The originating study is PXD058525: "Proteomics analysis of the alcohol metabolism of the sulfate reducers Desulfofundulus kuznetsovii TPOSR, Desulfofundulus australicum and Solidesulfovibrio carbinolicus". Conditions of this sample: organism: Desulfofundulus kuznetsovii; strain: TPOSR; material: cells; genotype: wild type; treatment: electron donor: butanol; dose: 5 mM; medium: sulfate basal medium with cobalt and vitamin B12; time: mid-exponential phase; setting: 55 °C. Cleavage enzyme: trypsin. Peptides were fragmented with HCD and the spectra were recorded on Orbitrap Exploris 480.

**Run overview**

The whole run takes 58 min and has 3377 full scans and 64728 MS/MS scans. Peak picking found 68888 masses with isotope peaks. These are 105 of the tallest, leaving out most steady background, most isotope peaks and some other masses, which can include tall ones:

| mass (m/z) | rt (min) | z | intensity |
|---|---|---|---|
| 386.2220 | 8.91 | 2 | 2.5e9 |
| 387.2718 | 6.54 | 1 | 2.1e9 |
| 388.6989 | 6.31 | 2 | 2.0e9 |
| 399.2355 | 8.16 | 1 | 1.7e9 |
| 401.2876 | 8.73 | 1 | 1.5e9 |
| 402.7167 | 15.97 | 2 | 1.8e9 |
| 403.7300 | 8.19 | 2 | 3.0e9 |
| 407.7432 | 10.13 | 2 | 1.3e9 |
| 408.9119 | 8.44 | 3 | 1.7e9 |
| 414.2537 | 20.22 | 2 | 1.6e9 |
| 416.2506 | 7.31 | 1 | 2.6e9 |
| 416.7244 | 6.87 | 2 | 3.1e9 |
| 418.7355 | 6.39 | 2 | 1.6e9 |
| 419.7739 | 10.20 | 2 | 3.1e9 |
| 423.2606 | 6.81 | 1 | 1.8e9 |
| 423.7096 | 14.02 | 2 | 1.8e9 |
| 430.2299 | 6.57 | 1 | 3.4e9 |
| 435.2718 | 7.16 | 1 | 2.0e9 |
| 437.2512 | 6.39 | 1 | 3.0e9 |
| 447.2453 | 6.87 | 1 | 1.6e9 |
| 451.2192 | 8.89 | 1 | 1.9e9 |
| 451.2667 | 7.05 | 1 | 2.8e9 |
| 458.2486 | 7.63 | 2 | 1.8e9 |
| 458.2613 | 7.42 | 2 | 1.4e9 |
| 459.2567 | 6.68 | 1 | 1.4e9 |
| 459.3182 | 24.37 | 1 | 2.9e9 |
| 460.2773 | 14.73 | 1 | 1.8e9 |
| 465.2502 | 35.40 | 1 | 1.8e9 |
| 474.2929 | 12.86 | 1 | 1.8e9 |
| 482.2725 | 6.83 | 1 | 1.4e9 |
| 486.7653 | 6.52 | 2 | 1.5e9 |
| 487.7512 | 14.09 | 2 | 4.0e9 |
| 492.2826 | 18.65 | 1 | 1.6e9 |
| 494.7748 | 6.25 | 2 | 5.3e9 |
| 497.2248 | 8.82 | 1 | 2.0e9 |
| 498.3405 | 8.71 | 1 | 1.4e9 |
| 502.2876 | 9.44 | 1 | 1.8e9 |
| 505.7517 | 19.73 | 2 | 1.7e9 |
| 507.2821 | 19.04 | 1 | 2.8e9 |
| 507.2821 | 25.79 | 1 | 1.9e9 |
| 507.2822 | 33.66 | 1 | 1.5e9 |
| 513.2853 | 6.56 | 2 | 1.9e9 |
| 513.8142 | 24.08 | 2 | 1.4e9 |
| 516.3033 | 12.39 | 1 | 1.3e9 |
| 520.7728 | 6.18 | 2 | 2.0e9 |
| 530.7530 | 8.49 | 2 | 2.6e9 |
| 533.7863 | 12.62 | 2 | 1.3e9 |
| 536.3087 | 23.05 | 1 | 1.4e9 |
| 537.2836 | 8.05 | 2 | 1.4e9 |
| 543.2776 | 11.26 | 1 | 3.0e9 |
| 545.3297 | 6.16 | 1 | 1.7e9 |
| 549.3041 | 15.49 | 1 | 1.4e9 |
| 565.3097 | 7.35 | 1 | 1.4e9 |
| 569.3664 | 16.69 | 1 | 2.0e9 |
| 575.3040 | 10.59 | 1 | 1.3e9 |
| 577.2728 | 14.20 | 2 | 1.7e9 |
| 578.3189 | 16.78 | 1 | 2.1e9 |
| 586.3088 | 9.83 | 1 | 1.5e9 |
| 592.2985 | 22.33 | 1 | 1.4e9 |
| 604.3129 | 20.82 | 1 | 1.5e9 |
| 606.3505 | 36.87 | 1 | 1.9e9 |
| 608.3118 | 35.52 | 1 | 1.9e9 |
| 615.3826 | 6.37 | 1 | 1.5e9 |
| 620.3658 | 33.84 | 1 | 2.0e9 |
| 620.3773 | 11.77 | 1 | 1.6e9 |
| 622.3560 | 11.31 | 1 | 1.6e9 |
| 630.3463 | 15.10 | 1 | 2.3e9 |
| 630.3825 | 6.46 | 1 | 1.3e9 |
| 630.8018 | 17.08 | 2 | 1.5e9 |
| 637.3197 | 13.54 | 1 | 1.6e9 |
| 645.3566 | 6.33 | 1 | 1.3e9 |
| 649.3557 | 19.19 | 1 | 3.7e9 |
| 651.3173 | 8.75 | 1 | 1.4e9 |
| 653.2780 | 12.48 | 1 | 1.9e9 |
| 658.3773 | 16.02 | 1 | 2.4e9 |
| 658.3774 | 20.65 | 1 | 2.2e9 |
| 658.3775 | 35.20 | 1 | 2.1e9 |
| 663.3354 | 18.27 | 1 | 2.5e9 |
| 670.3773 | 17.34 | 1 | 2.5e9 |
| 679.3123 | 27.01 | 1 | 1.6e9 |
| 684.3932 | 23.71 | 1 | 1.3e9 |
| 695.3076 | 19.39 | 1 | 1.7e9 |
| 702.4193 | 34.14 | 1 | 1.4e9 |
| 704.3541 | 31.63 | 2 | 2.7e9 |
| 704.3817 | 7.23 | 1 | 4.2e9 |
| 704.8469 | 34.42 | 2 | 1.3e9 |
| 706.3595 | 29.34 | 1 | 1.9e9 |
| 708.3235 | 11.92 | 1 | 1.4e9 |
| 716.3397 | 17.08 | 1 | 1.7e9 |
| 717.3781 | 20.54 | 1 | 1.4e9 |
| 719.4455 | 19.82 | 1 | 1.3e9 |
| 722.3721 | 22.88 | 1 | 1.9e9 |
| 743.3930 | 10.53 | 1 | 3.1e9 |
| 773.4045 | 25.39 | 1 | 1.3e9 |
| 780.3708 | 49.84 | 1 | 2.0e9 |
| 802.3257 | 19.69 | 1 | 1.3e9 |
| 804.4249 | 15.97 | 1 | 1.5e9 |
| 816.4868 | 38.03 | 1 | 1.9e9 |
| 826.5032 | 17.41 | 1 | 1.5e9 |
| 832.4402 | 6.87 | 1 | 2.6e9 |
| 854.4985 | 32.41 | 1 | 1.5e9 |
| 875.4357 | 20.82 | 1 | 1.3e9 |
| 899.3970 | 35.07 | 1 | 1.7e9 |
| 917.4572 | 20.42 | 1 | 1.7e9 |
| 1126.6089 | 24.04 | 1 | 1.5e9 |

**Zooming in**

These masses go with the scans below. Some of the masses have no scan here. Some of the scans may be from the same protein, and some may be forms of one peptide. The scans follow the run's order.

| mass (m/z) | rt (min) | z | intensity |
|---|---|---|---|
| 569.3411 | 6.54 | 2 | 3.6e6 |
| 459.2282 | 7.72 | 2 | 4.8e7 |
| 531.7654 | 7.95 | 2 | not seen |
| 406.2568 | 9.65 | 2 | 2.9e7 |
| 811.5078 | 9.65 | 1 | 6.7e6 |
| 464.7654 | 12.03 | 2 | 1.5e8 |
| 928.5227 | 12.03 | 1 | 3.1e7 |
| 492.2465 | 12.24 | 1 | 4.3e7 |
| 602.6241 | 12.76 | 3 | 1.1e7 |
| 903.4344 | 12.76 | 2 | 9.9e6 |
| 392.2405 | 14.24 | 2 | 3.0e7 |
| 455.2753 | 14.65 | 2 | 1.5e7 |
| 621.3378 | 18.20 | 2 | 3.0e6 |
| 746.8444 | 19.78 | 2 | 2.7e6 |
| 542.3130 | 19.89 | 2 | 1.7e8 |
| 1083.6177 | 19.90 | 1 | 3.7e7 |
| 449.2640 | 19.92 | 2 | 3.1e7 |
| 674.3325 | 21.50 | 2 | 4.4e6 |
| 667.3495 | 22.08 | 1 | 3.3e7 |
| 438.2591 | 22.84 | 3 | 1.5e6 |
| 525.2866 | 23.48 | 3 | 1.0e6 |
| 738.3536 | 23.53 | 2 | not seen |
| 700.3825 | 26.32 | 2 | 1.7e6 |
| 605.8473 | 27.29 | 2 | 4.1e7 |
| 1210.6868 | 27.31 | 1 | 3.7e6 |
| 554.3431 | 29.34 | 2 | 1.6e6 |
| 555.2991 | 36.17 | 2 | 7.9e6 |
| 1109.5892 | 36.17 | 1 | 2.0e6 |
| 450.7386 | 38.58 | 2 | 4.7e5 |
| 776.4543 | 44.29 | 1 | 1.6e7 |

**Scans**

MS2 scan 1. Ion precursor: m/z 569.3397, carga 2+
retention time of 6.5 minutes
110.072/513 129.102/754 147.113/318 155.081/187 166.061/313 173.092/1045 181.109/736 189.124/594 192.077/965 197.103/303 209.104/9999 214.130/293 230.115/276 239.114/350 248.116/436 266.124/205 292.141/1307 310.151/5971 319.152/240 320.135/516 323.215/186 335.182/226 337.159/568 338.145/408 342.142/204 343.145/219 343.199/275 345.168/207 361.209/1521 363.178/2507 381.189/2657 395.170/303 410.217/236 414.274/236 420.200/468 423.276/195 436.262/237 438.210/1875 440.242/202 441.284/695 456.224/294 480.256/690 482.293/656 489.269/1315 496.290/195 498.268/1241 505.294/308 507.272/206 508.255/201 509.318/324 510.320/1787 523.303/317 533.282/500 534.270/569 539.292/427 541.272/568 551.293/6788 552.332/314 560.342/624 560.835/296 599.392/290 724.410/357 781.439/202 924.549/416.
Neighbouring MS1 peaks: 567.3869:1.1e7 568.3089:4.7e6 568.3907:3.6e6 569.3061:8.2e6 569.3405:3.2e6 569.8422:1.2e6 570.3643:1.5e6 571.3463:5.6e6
Interpreted peaks: y1-H2O = 129.10, y1 = 147.11, b2-NH3 = 197.10, b2 = 214.13, y4 = 414.27, b10²⁺ = 496.29, b5 = 539.29, prec-H2O²⁺ = 560.34, prec-NH3²⁺ = 560.84, y6 = 599.39, b7 = 724.41, b8 = 781.44, y9 = 924.55
Proposed sequence: GRPLDGKGPIK (confidence 50%); none of these (confidence 50%)

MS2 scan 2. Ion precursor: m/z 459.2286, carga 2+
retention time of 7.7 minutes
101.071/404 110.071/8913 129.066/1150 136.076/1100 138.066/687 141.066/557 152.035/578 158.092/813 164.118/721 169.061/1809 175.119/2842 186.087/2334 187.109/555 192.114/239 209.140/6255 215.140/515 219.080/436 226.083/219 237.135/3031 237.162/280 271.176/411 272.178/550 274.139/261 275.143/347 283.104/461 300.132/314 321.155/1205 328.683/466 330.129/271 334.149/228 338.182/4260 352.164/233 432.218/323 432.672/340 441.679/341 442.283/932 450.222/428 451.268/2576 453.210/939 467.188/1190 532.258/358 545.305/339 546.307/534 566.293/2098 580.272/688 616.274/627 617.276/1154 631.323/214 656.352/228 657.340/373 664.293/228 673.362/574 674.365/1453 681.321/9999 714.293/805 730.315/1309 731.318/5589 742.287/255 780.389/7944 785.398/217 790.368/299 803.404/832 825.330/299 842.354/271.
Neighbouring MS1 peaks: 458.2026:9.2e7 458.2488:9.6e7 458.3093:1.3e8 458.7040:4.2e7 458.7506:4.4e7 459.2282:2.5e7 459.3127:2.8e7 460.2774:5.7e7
Interpreted peaks: immonium H = 110.07, immonium Y = 136.08, y1-NH3 = 158.09, y1 = 175.12, a2 = 209.14, b2 = 237.14, y2-NH3 = 321.16, int VDD = 330.13, b3-H2O = 334.15, y2 = 338.18, b3 = 352.16, prec-H2O²⁺ = 450.22, y3 = 451.27, b4 = 467.19, y4 = 566.29, b5 = 580.27, y5-NH3 = 664.29, y5 = 681.32, y6 = 780.39
Proposed sequence: HVDDIYR (confidence 99%)

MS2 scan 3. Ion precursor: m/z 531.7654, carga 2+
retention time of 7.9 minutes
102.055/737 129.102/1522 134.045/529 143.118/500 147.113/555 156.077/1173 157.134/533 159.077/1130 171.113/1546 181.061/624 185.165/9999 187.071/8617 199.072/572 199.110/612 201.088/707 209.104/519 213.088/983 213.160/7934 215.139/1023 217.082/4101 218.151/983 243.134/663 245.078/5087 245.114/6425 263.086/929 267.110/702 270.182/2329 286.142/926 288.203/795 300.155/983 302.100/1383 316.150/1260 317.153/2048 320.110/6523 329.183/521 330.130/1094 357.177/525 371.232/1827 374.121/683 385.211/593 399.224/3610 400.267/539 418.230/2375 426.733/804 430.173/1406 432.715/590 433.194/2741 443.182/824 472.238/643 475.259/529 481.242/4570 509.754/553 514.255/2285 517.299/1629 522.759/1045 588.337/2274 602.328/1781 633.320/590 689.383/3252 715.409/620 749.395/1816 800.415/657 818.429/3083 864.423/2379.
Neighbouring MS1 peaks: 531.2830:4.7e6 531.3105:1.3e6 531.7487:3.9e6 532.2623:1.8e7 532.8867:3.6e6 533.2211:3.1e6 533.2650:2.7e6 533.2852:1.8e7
Interpreted peaks: y1-H2O = 129.10, y1 = 147.11, a2 = 171.11, b2 = 199.11, a3 = 286.14, y3 = 400.27, y7²⁺ = 432.72, y8-H2O²⁺ = 472.24, y8²⁺ = 481.24, prec-H2O²⁺ = 522.76, y5 = 602.33, y6 = 749.40, y7 = 864.42
Proposed sequence: TPDFSDRPK (confidence 90%)

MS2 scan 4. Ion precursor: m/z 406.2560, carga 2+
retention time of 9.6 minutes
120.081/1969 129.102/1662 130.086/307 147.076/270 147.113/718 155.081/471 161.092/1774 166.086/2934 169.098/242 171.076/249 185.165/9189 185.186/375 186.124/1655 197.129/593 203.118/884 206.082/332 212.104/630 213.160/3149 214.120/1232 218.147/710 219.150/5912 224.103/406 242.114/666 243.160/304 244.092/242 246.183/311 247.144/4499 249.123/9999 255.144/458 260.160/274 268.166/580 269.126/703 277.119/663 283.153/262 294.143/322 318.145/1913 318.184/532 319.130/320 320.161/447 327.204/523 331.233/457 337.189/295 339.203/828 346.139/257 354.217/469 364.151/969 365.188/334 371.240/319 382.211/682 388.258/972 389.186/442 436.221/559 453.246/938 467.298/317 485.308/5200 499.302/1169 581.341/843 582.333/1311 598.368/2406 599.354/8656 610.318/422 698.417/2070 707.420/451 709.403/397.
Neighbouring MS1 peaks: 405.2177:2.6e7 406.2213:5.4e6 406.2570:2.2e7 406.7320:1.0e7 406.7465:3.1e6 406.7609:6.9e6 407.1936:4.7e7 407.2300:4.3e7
Interpreted peaks: y1-H2O = 129.10, y1-NH3 = 130.09, y1 = 147.11, a2 = 185.17, b2 = 213.16, y2 = 218.15, y5²⁺ = 243.16, int PGL = 268.17, int NPG = 269.13, b3 = 327.20, y3 = 331.23, int PGLA = 339.20, int NPGL = 382.21, y4 = 388.26, y5 = 485.31, y6-NH3 = 582.33, y6 = 599.35, y7 = 698.42
Proposed sequence: LVNPGLAK (confidence 98%)

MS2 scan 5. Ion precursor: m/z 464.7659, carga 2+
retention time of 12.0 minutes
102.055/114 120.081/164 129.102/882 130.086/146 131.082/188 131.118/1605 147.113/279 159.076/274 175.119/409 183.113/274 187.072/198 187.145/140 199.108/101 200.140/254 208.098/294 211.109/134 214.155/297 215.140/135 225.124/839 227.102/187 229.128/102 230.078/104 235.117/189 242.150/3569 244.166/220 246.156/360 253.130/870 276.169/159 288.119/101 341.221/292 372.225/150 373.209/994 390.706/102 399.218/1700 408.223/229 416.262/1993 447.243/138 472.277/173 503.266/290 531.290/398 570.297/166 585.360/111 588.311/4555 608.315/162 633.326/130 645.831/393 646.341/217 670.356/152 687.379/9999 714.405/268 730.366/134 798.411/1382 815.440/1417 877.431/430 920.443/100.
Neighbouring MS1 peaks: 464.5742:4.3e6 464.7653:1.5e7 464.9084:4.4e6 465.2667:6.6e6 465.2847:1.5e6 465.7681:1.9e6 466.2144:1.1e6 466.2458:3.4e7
Interpreted peaks: y1 = 175.12, a2 = 214.16, b2-NH3 = 225.12, y2-NH3 = 229.13, int GDG = 230.08, b2 = 242.15, y2 = 246.16, b3 = 341.22, y8-H2O²⁺ = 399.22, y8²⁺ = 408.22, y4 = 416.26, y5 = 531.29, y6 = 588.31, y7-NH3 = 670.36, y7 = 687.38, y8-NH3 = 798.41, y8 = 815.44
Proposed sequence: IQVGDGIAR (confidence 99%)

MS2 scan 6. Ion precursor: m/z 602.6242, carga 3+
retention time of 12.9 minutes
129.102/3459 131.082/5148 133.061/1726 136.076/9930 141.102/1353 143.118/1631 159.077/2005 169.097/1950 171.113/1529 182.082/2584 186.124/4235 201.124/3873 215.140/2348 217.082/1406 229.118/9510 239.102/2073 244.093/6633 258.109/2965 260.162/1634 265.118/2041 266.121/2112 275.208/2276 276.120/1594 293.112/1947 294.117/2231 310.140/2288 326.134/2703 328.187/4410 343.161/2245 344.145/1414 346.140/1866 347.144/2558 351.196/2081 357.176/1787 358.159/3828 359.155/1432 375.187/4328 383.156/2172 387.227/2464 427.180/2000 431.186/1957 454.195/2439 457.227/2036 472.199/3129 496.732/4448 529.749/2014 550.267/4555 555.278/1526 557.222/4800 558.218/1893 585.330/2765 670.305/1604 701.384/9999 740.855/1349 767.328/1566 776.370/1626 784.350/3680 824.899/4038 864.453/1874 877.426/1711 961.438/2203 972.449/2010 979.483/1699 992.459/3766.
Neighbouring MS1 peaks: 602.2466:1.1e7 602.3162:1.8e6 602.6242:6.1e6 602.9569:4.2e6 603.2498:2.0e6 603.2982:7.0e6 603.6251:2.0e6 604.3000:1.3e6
Interpreted peaks: y1-H2O = 129.10, a2 = 131.08, immonium Y = 136.08, b2 = 159.08, y2 = 275.21, y6²⁺ = 351.20, y6 = 701.38, y7 = 864.45
Proposed sequence: SAPAGESDLNYPDVDKK (confidence 90%)

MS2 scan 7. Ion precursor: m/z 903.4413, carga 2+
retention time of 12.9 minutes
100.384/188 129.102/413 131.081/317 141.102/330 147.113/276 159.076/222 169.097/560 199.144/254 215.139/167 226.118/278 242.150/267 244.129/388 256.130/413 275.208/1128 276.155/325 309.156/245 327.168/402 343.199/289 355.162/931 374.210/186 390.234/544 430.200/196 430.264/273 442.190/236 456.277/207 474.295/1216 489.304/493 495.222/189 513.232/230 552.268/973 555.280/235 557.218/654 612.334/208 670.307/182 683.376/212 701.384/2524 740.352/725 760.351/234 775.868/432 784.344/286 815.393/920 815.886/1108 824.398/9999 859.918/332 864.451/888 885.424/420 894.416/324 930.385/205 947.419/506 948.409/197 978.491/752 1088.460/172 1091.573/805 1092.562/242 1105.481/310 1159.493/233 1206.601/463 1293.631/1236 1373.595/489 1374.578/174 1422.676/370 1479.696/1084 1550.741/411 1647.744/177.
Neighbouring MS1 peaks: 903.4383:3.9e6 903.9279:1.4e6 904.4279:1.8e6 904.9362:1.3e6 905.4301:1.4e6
Same neutral mass as scan 6, in a different charge state and at about the same time. The peaks in common include scan 6's b2, y2, y6 and y7.
Interpreted peaks: y1-H2O = 129.10, a2 = 131.08, int AP-CO = 141.10, y1 = 147.11, b2 = 159.08, int AP = 169.10, int PAG = 226.12, int DK = 244.13, b3 = 256.13, y2 = 275.21, b4-H2O = 309.16, b4 = 327.17, int VDK = 343.20, int PAGE = 355.16, y3 = 390.23, y4 = 489.30, b6-H2O = 495.22, b6 = 513.23, int PDVDK = 555.28, int PAGESD = 557.22, y6-H2O = 683.38, y6 = 701.38, y13²⁺ = 740.35, y14²⁺ = 775.87, y15-H2O²⁺ = 815.39, y15-NH3²⁺ = 815.89, y15²⁺ = 824.40, y16²⁺ = 859.92, y7 = 864.45, y8 = 978.49, b11-NH3 = 1088.46, y9 = 1091.57, b11 = 1105.48, y10 = 1206.60, y11 = 1293.63, y12 = 1422.68, y13 = 1479.70, y14 = 1550.74
Proposed sequence: SAPAGESDLNYPDVDKK (confidence 90%)

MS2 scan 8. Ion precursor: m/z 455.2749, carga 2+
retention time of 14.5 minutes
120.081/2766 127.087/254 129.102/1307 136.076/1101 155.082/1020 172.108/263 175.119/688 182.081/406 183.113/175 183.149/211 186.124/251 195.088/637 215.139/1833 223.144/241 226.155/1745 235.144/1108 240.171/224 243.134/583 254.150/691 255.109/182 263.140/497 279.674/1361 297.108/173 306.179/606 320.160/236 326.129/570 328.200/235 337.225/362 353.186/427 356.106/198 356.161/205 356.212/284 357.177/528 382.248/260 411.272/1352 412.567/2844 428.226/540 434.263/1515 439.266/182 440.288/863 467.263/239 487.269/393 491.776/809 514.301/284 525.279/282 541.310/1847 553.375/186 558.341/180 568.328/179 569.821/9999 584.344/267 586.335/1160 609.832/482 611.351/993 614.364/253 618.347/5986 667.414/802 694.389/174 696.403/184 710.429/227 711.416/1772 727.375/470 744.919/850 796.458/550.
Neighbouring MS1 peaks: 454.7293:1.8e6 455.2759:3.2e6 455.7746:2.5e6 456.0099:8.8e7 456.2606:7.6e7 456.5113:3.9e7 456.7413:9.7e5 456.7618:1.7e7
Interpreted peaks: y2 = 215.14, b2 = 243.13, b3 = 357.18, y4 = 440.29, y5 = 553.38, y6 = 667.41, y7 = 796.46
Proposed sequence: IENLPKPV (confidence 75%); none of these (confidence 25%)

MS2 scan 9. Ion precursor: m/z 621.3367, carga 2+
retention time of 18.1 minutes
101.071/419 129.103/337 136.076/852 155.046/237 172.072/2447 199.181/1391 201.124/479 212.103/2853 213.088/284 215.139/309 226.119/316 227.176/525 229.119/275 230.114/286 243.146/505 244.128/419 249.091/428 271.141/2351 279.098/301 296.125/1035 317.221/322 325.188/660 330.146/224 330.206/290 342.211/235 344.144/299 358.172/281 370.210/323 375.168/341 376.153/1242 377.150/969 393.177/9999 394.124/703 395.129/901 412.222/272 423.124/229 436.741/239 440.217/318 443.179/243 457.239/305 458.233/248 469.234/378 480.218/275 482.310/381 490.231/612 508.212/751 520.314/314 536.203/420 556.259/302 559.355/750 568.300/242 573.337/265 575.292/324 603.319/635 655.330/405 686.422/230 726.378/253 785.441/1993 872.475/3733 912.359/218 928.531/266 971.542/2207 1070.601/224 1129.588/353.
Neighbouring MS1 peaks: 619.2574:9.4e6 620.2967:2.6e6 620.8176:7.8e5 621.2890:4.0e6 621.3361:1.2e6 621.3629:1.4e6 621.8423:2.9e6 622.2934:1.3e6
Interpreted peaks: y1-H2O = 129.10, b2-NH3 = 155.05, b2 = 172.07, y2-NH3 = 201.12, a3 = 243.15, b3 = 271.14, y3 = 317.22, b4 = 370.21, y8²⁺ = 436.74, b5-NH3 = 440.22, int SPEE = 443.18, b5 = 457.24, int PEEI = 469.23, int PEEIV = 568.30, y7 = 785.44, y8 = 872.48, y9 = 971.54
Proposed sequence: GNVVSPEEIVAK (confidence 90%)

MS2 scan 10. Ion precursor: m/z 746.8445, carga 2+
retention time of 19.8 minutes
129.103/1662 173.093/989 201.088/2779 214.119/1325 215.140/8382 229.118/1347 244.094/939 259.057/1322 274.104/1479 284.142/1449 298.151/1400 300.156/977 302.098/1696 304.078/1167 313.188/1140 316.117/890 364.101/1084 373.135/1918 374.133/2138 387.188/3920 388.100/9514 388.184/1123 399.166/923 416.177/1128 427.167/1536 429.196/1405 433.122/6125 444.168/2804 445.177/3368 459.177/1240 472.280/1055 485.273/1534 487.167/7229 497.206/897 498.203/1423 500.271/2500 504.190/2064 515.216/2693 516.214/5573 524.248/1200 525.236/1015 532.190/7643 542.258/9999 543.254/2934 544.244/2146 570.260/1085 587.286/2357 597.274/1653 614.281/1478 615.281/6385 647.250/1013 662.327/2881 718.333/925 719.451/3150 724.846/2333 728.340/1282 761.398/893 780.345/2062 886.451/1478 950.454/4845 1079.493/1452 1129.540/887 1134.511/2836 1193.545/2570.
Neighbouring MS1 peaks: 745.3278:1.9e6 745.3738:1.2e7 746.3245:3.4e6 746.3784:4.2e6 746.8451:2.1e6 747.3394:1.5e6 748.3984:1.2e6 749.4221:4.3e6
Interpreted peaks: y1-H2O = 129.10, a2 = 173.09, b2 = 201.09, b3 = 300.16, b5-H2O = 525.24, y10²⁺ = 597.27, y6 = 780.35, y8-CH4SO = 886.45, y8 = 950.45, y9 = 1079.49, y10-CH4SO = 1129.54, y10 = 1193.55
Proposed sequence: EAVNEGLEM(+15.99)DLEK (confidence 90%)

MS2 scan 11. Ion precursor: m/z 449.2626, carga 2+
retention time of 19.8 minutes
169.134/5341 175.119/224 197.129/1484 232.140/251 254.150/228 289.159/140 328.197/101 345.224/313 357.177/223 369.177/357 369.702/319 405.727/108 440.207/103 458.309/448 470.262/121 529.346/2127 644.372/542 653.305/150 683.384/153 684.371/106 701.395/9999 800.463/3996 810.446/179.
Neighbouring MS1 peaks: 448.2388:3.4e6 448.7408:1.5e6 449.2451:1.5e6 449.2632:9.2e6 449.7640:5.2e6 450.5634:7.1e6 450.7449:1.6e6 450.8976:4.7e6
Interpreted peaks: a2 = 169.13, y1 = 175.12, b2 = 197.13, y2 = 232.14, b3 = 254.15, y3-NH3 = 328.20, y3 = 345.22, int GDAL = 357.18, b4 = 369.18, y4 = 458.31, y5 = 529.35, y6 = 644.37, y7-H2O = 683.38, y7-NH3 = 684.37, y7 = 701.40, y8 = 800.46
Proposed sequence: PVGDALIGR (confidence 99%)

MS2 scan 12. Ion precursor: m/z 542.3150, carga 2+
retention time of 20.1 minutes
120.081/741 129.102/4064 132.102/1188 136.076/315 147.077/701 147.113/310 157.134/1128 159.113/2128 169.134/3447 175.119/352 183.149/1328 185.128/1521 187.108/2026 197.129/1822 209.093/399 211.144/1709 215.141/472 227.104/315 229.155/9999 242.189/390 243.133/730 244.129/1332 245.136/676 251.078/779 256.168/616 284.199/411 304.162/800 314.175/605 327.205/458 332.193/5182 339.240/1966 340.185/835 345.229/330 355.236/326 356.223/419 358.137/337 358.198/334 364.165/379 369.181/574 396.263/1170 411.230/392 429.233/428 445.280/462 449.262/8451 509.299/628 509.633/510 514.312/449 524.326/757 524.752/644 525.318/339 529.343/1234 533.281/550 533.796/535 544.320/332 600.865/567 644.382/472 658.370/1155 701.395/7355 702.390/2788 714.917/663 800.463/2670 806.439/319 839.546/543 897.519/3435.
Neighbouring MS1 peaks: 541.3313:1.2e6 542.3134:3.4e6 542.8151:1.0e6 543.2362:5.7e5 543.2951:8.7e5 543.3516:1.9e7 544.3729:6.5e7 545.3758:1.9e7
Relative to scan 11, this peptide measures about 186.10 Da heavier. Recurring here: that scan's y1, y3, y5, y7 and y8.
Interpreted peaks: a2 = 159.11, y1 = 175.12, b2 = 187.11, a3 = 256.17, int LIG = 284.20, y6-NH3²⁺ = 314.18, y3 = 345.23, int ALIG = 355.24, y9²⁺ = 449.26, y5 = 529.34, prec-NH3²⁺ = 533.80, y7 = 701.40, y8 = 800.46, y9 = 897.52
Proposed sequence: SVPVGDALIGR (confidence 99%)

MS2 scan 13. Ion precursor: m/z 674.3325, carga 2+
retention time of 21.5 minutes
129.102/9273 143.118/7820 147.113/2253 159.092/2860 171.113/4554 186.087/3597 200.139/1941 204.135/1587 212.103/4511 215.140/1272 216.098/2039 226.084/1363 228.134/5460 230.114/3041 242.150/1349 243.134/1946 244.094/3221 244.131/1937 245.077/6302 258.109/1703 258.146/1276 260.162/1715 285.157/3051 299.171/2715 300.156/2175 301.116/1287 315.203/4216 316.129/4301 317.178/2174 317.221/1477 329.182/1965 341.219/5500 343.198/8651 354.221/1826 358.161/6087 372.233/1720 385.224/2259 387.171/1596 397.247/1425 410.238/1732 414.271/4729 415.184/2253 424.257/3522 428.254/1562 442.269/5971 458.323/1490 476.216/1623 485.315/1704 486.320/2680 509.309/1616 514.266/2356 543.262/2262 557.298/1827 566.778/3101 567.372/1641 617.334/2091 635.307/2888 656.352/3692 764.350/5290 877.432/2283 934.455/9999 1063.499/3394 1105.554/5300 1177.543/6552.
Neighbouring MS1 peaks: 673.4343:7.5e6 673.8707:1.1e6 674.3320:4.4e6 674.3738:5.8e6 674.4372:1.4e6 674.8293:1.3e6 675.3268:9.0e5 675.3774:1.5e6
Interpreted peaks: y1-H2O = 129.10, a2 = 143.12, y1 = 147.11, b2 = 171.11, y2-H2O = 258.15, b3 = 285.16, int EGL = 300.16, int NEG = 301.12, int DLE = 358.16, y5 = 635.31, y6 = 764.35, y7 = 877.43, y8 = 934.46, y9 = 1063.50, y10 = 1177.54
Proposed sequence: AVNEGLEMDLEK (confidence 90%)

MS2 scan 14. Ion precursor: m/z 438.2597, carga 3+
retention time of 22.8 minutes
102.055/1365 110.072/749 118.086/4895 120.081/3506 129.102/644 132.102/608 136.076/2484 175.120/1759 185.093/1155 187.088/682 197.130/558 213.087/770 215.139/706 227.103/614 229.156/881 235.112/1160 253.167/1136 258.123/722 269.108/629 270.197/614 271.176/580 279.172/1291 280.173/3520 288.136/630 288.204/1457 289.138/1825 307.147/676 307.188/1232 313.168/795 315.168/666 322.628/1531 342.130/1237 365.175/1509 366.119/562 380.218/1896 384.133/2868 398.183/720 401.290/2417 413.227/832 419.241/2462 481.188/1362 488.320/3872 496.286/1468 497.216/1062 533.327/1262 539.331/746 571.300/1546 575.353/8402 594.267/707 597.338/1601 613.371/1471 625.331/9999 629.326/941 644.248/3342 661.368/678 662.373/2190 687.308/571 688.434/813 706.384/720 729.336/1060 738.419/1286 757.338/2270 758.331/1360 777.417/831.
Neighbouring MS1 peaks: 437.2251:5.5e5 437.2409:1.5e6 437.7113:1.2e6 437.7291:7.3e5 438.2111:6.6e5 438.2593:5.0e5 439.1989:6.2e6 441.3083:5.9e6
Interpreted peaks: immonium E = 102.06, y1 = 175.12, b2-NH3 = 253.17, b2 = 270.20, y2-NH3 = 271.18, y5-H2O²⁺ = 279.17, y2 = 288.20, b5²⁺ = 313.17, y3 = 401.29, b7²⁺ = 413.23, y4 = 488.32, b4 = 496.29, y5 = 575.35, a5 = 597.34, b5 = 625.33, y6 = 688.43, b6 = 738.42
Proposed sequence: LRPEEISSIIR (confidence 99%)

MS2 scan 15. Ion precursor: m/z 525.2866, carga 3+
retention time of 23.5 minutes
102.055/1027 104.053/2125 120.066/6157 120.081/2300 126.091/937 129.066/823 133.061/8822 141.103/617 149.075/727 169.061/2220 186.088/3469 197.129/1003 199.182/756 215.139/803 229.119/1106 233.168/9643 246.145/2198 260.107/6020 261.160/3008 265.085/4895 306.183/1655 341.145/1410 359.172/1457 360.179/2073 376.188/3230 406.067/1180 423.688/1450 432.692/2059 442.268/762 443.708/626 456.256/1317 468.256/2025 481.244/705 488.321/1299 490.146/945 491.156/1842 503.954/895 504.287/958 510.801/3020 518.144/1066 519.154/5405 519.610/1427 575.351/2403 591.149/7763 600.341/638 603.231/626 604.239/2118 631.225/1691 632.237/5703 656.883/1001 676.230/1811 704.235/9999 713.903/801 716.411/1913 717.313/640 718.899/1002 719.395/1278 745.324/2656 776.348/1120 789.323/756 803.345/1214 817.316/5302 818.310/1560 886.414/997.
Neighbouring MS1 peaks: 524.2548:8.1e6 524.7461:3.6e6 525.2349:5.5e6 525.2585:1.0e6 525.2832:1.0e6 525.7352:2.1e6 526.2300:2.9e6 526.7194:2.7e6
Compared with scan 14, the neutral mass is about 261.08 Da heavier. Shared peaks include that scan's y4 and y5. Shifted by that mass, divided by the ion's charge: scan 14's b5 to 886.41 (b7 here), b5²⁺ to 443.71 (b7²⁺ here).
Interpreted peaks: immonium E = 102.06, immonium M = 104.05, b7²⁺ = 443.71, y4 = 488.32, prec-CH4SO³⁺ = 503.95, prec-CH4SO³⁺ iso1 = 504.29, prec-NH3³⁺ = 519.61, y5 = 575.35, y10²⁺ = 600.34, y11²⁺ = 656.88, y12²⁺ = 713.90, b7 = 886.41
Proposed sequence: M(+15.99)NLRPEEISSIIR (confidence 90%)

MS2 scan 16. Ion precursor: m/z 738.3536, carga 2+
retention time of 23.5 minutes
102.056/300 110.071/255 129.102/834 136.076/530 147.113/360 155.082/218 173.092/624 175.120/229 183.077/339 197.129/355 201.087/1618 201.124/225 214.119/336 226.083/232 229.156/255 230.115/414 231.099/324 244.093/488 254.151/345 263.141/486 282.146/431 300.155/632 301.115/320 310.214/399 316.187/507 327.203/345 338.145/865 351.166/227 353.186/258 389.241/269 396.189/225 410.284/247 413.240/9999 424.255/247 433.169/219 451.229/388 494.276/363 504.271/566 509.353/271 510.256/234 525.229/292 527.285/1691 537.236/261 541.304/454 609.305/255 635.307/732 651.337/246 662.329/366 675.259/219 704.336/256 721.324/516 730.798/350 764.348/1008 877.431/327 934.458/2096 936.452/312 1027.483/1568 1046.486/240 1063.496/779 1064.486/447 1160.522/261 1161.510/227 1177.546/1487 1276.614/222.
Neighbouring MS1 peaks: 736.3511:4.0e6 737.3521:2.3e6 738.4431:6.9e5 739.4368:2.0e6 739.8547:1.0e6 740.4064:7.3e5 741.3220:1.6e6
Against scan 13, this peptide measures about 128.04 Da heavier. Recurring here: that scan's y1, y5, y6, y7, y8, y9 and y10.
Interpreted peaks: immonium E = 102.06, y1-H2O = 129.10, y1 = 147.11, b2-NH3 = 183.08, b3-NH3 = 282.15, int EGL = 300.16, int NEG = 301.12, y3 = 389.24, b4-NH3 = 396.19, y4 = 504.27, b5-NH3 = 525.23, y5 = 635.31, y6 = 764.35, y7 = 877.43, y8 = 934.46, y9-NH3 = 1046.49, y9 = 1063.50, y10-NH3 = 1160.52, y10 = 1177.55, y11 = 1276.61
Proposed sequence: QAVNEGLEMDLEK (confidence 90%)

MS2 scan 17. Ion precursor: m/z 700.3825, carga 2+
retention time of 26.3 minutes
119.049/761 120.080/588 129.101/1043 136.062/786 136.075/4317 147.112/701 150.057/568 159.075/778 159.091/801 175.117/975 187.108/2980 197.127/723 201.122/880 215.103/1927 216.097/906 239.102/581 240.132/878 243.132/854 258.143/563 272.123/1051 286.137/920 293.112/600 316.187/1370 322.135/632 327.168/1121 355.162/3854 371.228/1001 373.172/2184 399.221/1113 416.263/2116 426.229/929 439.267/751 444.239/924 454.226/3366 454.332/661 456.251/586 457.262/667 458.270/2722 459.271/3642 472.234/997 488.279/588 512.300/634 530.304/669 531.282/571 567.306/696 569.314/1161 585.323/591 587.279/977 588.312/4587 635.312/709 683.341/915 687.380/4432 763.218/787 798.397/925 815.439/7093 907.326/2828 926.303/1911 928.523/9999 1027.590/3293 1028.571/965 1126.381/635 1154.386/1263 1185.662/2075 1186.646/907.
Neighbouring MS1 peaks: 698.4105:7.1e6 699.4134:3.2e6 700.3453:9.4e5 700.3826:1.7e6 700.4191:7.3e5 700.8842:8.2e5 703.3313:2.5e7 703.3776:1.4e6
Compared with scan 5, the neutral mass is about 471.23 Da heavier. Shared peaks include that scan's y1, y4, y5, y6, y7 and y8.
Interpreted peaks: int GT = 159.08, y1 = 175.12, a2 = 187.11, int TV = 201.12, b2 = 215.10, int VGT-H2O = 240.13, int VGT = 258.14, b3 = 272.12, b4-H2O = 355.16, int GTVI = 371.23, b4 = 373.17, y8-H2O²⁺ = 399.22, y4 = 416.26, b5-H2O = 454.23, y9-NH3²⁺ = 456.25, b5 = 472.23, y5 = 531.28, b6 = 585.32, y6 = 588.31, y7 = 687.38, y8 = 815.44, y9 = 928.52, y10 = 1027.59, y12 = 1185.66
Proposed sequence: DVGTVIQVGDGIAR (confidence 99%)

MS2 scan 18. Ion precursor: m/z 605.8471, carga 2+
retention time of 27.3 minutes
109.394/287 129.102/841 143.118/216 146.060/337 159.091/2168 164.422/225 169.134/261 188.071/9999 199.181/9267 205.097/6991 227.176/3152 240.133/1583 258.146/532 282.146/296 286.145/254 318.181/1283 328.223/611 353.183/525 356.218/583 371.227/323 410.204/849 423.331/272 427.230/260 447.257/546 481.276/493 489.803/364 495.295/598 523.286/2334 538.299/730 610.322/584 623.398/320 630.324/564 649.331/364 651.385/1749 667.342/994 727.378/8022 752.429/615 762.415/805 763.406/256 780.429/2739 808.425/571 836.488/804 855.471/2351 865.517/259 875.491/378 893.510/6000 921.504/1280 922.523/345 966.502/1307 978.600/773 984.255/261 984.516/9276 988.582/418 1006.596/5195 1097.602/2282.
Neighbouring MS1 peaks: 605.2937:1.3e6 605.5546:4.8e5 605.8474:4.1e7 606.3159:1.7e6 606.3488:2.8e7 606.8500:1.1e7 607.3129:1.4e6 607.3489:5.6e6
Interpreted peaks: immonium W = 159.09, a2 = 199.18, y1 = 205.10, b2 = 227.18, int EK-H2O = 240.13, int EK = 258.15, int PPS = 282.15, y2 = 318.18, a3 = 328.22, int PPSA = 353.18, b3 = 356.22, int IEK = 371.23, int PPSAG = 410.20, b9²⁺ = 447.26, int PPSAGL = 523.29, y6 = 630.32, y7 = 727.38, b8 = 836.49, y8 = 855.47, a9 = 865.52, b9-H2O = 875.49, b9 = 893.51, y9-H2O = 966.50, a10 = 978.60, y9 = 984.52, b10-H2O = 988.58, b10 = 1006.60, y10 = 1097.60
Proposed sequence: IIEKPPSAGLW (confidence 99%)

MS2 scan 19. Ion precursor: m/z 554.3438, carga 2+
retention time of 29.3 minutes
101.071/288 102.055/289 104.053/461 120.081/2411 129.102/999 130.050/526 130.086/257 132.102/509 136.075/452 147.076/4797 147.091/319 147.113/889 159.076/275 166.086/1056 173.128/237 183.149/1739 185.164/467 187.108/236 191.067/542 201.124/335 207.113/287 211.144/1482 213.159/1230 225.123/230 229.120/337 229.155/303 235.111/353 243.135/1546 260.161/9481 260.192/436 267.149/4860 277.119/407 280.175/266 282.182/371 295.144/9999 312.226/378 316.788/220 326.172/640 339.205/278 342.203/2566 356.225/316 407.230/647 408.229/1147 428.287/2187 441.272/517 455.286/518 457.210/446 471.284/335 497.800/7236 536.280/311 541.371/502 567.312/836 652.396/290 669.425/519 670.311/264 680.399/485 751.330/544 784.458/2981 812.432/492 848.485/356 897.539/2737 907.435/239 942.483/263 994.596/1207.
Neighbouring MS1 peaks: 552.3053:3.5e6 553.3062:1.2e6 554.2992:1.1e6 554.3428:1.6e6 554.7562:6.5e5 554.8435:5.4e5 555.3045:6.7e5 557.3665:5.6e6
Interpreted peaks: immonium Q = 101.07, y1-H2O = 129.10, y1-NH3 = 130.09, y1 = 147.11, a2 = 183.15, b2 = 211.14, y2 = 260.19, int LPA = 282.18, int PLD = 326.17, int QLP = 339.21, y4 = 428.29, y9²⁺ = 497.80, y5 = 541.37, b5 = 567.31, y6-NH3 = 652.40, y6 = 669.43, b6 = 680.40, y7 = 784.46, b8 = 848.49, y8 = 897.54, y9 = 994.60
Proposed sequence: LPLDQLPALK (confidence 99%)

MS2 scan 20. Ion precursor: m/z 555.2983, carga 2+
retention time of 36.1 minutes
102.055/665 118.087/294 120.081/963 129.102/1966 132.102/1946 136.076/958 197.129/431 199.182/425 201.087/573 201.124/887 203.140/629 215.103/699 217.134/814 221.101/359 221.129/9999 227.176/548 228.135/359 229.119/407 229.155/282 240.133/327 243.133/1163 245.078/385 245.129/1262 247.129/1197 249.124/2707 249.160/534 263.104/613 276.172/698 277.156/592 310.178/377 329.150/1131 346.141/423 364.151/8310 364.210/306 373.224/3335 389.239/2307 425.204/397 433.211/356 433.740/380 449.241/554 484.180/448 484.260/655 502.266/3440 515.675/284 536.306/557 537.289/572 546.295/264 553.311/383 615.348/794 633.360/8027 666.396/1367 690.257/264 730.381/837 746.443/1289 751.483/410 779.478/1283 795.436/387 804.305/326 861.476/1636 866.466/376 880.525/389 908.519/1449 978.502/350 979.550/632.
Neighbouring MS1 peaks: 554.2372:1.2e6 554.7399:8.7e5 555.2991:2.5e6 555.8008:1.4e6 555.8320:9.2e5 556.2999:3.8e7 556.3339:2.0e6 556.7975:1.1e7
Interpreted peaks: immonium E = 102.06, immonium F = 120.08, y1 = 132.10, int DI-CO = 201.12, int PF-CO = 217.13, a2 = 221.13, int DI = 229.12, y2-H2O = 243.13, int PF = 245.13, b2 = 249.12, int FD = 263.10, int FK = 276.17, b3-H2O = 346.14, b3 = 364.15, int PFK = 373.22, y3 = 389.24, int PFKE = 502.27, y4 = 536.31, prec-H2O²⁺ = 546.30, y5-H2O = 615.35, y5 = 633.36, y6 = 746.44, y7 = 861.48, b8 = 978.50
Proposed sequence: TFDIPFKEI (confidence 99%)

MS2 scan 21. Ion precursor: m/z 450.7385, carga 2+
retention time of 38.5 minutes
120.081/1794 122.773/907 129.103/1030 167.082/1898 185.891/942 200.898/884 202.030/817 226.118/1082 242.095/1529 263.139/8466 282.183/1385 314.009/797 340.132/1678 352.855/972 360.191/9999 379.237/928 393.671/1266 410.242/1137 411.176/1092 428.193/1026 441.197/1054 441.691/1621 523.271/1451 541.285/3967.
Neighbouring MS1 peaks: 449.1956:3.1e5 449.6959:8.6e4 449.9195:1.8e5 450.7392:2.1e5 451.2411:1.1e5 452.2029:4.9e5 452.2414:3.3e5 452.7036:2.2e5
Interpreted peaks: immonium F = 120.08, b2-H2O = 242.10, y2 = 263.14, int PAL = 282.18, b3-NH3 = 340.13, y3 = 360.19, int PALP = 379.24, b4-NH3 = 411.18, b4 = 428.19, b5-H2O = 523.27, b5 = 541.29
Proposed sequence: QMPALPPF (confidence 65%); none of these (confidence 35%)

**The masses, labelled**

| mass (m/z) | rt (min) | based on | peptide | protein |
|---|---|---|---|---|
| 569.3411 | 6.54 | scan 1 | GRPLDGKGPIK (uncertain) | a variant or close relative of atpA, if the peptide is right |
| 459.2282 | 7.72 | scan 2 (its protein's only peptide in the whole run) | HVDDIYR | Adenylosuccinate lyase (A0A1M5ASB3) (rests on one peptide) |
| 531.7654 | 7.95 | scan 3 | TPDFSDRPK | leuS |
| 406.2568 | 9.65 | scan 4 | LVNPGLAK | short-chain-enoyl-CoA hydratase (A0A1M6KEN0) |
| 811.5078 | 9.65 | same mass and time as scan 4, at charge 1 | LVNPGLAK | short-chain-enoyl-CoA hydratase (A0A1M6KEN0) |
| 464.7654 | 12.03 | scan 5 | IQVGDGIAR | atpA |
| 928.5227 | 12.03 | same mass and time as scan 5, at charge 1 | IQVGDGIAR | atpA |
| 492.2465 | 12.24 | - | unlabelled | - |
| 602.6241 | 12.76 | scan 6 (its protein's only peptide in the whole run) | SAPAGESDLNYPDVDKK | Acetyltransferase (A0A1M6ELP2) (rests on one peptide) |
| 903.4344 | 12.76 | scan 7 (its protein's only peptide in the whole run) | SAPAGESDLNYPDVDKK | Acetyltransferase (A0A1M6ELP2) (rests on one peptide) |
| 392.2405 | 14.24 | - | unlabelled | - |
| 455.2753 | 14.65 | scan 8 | IENLPKPV (uncertain) | short-chain-enoyl-CoA hydratase (A0A1M6KEN0), if the peptide is right |
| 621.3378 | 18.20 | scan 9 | GNVVSPEEIVAK | leuS |
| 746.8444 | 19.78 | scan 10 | EAVNEGLEM(+15.99)DLEK | short-chain-enoyl-CoA hydratase (A0A1M6KEN0) |
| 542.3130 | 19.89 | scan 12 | SVPVGDALIGR | atpA |
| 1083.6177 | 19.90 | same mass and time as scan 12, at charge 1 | SVPVGDALIGR | atpA |
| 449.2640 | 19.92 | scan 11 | PVGDALIGR | atpA |
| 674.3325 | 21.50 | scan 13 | AVNEGLEMDLEK | short-chain-enoyl-CoA hydratase (A0A1M6KEN0) |
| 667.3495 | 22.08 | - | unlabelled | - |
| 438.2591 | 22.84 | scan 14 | LRPEEISSIIR | atpA |
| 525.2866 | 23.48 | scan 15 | M(+15.99)NLRPEEISSIIR | atpA |
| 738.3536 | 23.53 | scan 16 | QAVNEGLEMDLEK | a variant or close relative of short-chain-enoyl-CoA hydratase (A0A1M6KEN0) |
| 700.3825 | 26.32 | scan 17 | DVGTVIQVGDGIAR | atpA |
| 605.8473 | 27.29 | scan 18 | IIEKPPSAGLW | nadE |
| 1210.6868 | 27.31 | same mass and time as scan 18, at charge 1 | IIEKPPSAGLW | nadE |
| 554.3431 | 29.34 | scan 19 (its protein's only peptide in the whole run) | LPLDQLPALK | acsA (rests on one peptide) |
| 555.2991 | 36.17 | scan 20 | TFDIPFKEI | nadE |
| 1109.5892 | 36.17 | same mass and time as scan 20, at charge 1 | TFDIPFKEI | nadE |
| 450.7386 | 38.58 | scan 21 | QMPALPPF (uncertain) | nadE, if the peptide is right |
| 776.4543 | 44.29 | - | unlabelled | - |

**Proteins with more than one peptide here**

- Scans 3 and 9: 2 peptides of Leucine--tRNA ligase (leuS, A0A1M6FH36, Desulfofundulus thermosubterraneus). These scans cover residues 75-83 and 638-649 of its 876 residues.
- Scans 4, 10, 13 and 16: 4 peptides of short-chain-enoyl-CoA hydratase (SAMN02745219_02857, A0A1M6KEN0, Desulfofundulus thermosubterraneus) or of its close relatives. Scan 8 may belong here too.
- Scans 5, 11, 12, 14, 15 and 17: 6 peptides of ATP synthase subunit alpha (atpA, A0A6N7IV09, Desulfofundulus thermobenzoicus). These scans cover residues 1-13, 27-40 and 102-112 of its 511 residues. Scan 1 may belong here too.
- Scans 18 and 20: 2 peptides of NH(3)-dependent NAD(+) synthetase (nadE, A0A1M6H6M7, Desulfofundulus thermosubterraneus). These scans cover residues 72-80 and 178-188 of its 240 residues. Scan 21 may belong here too.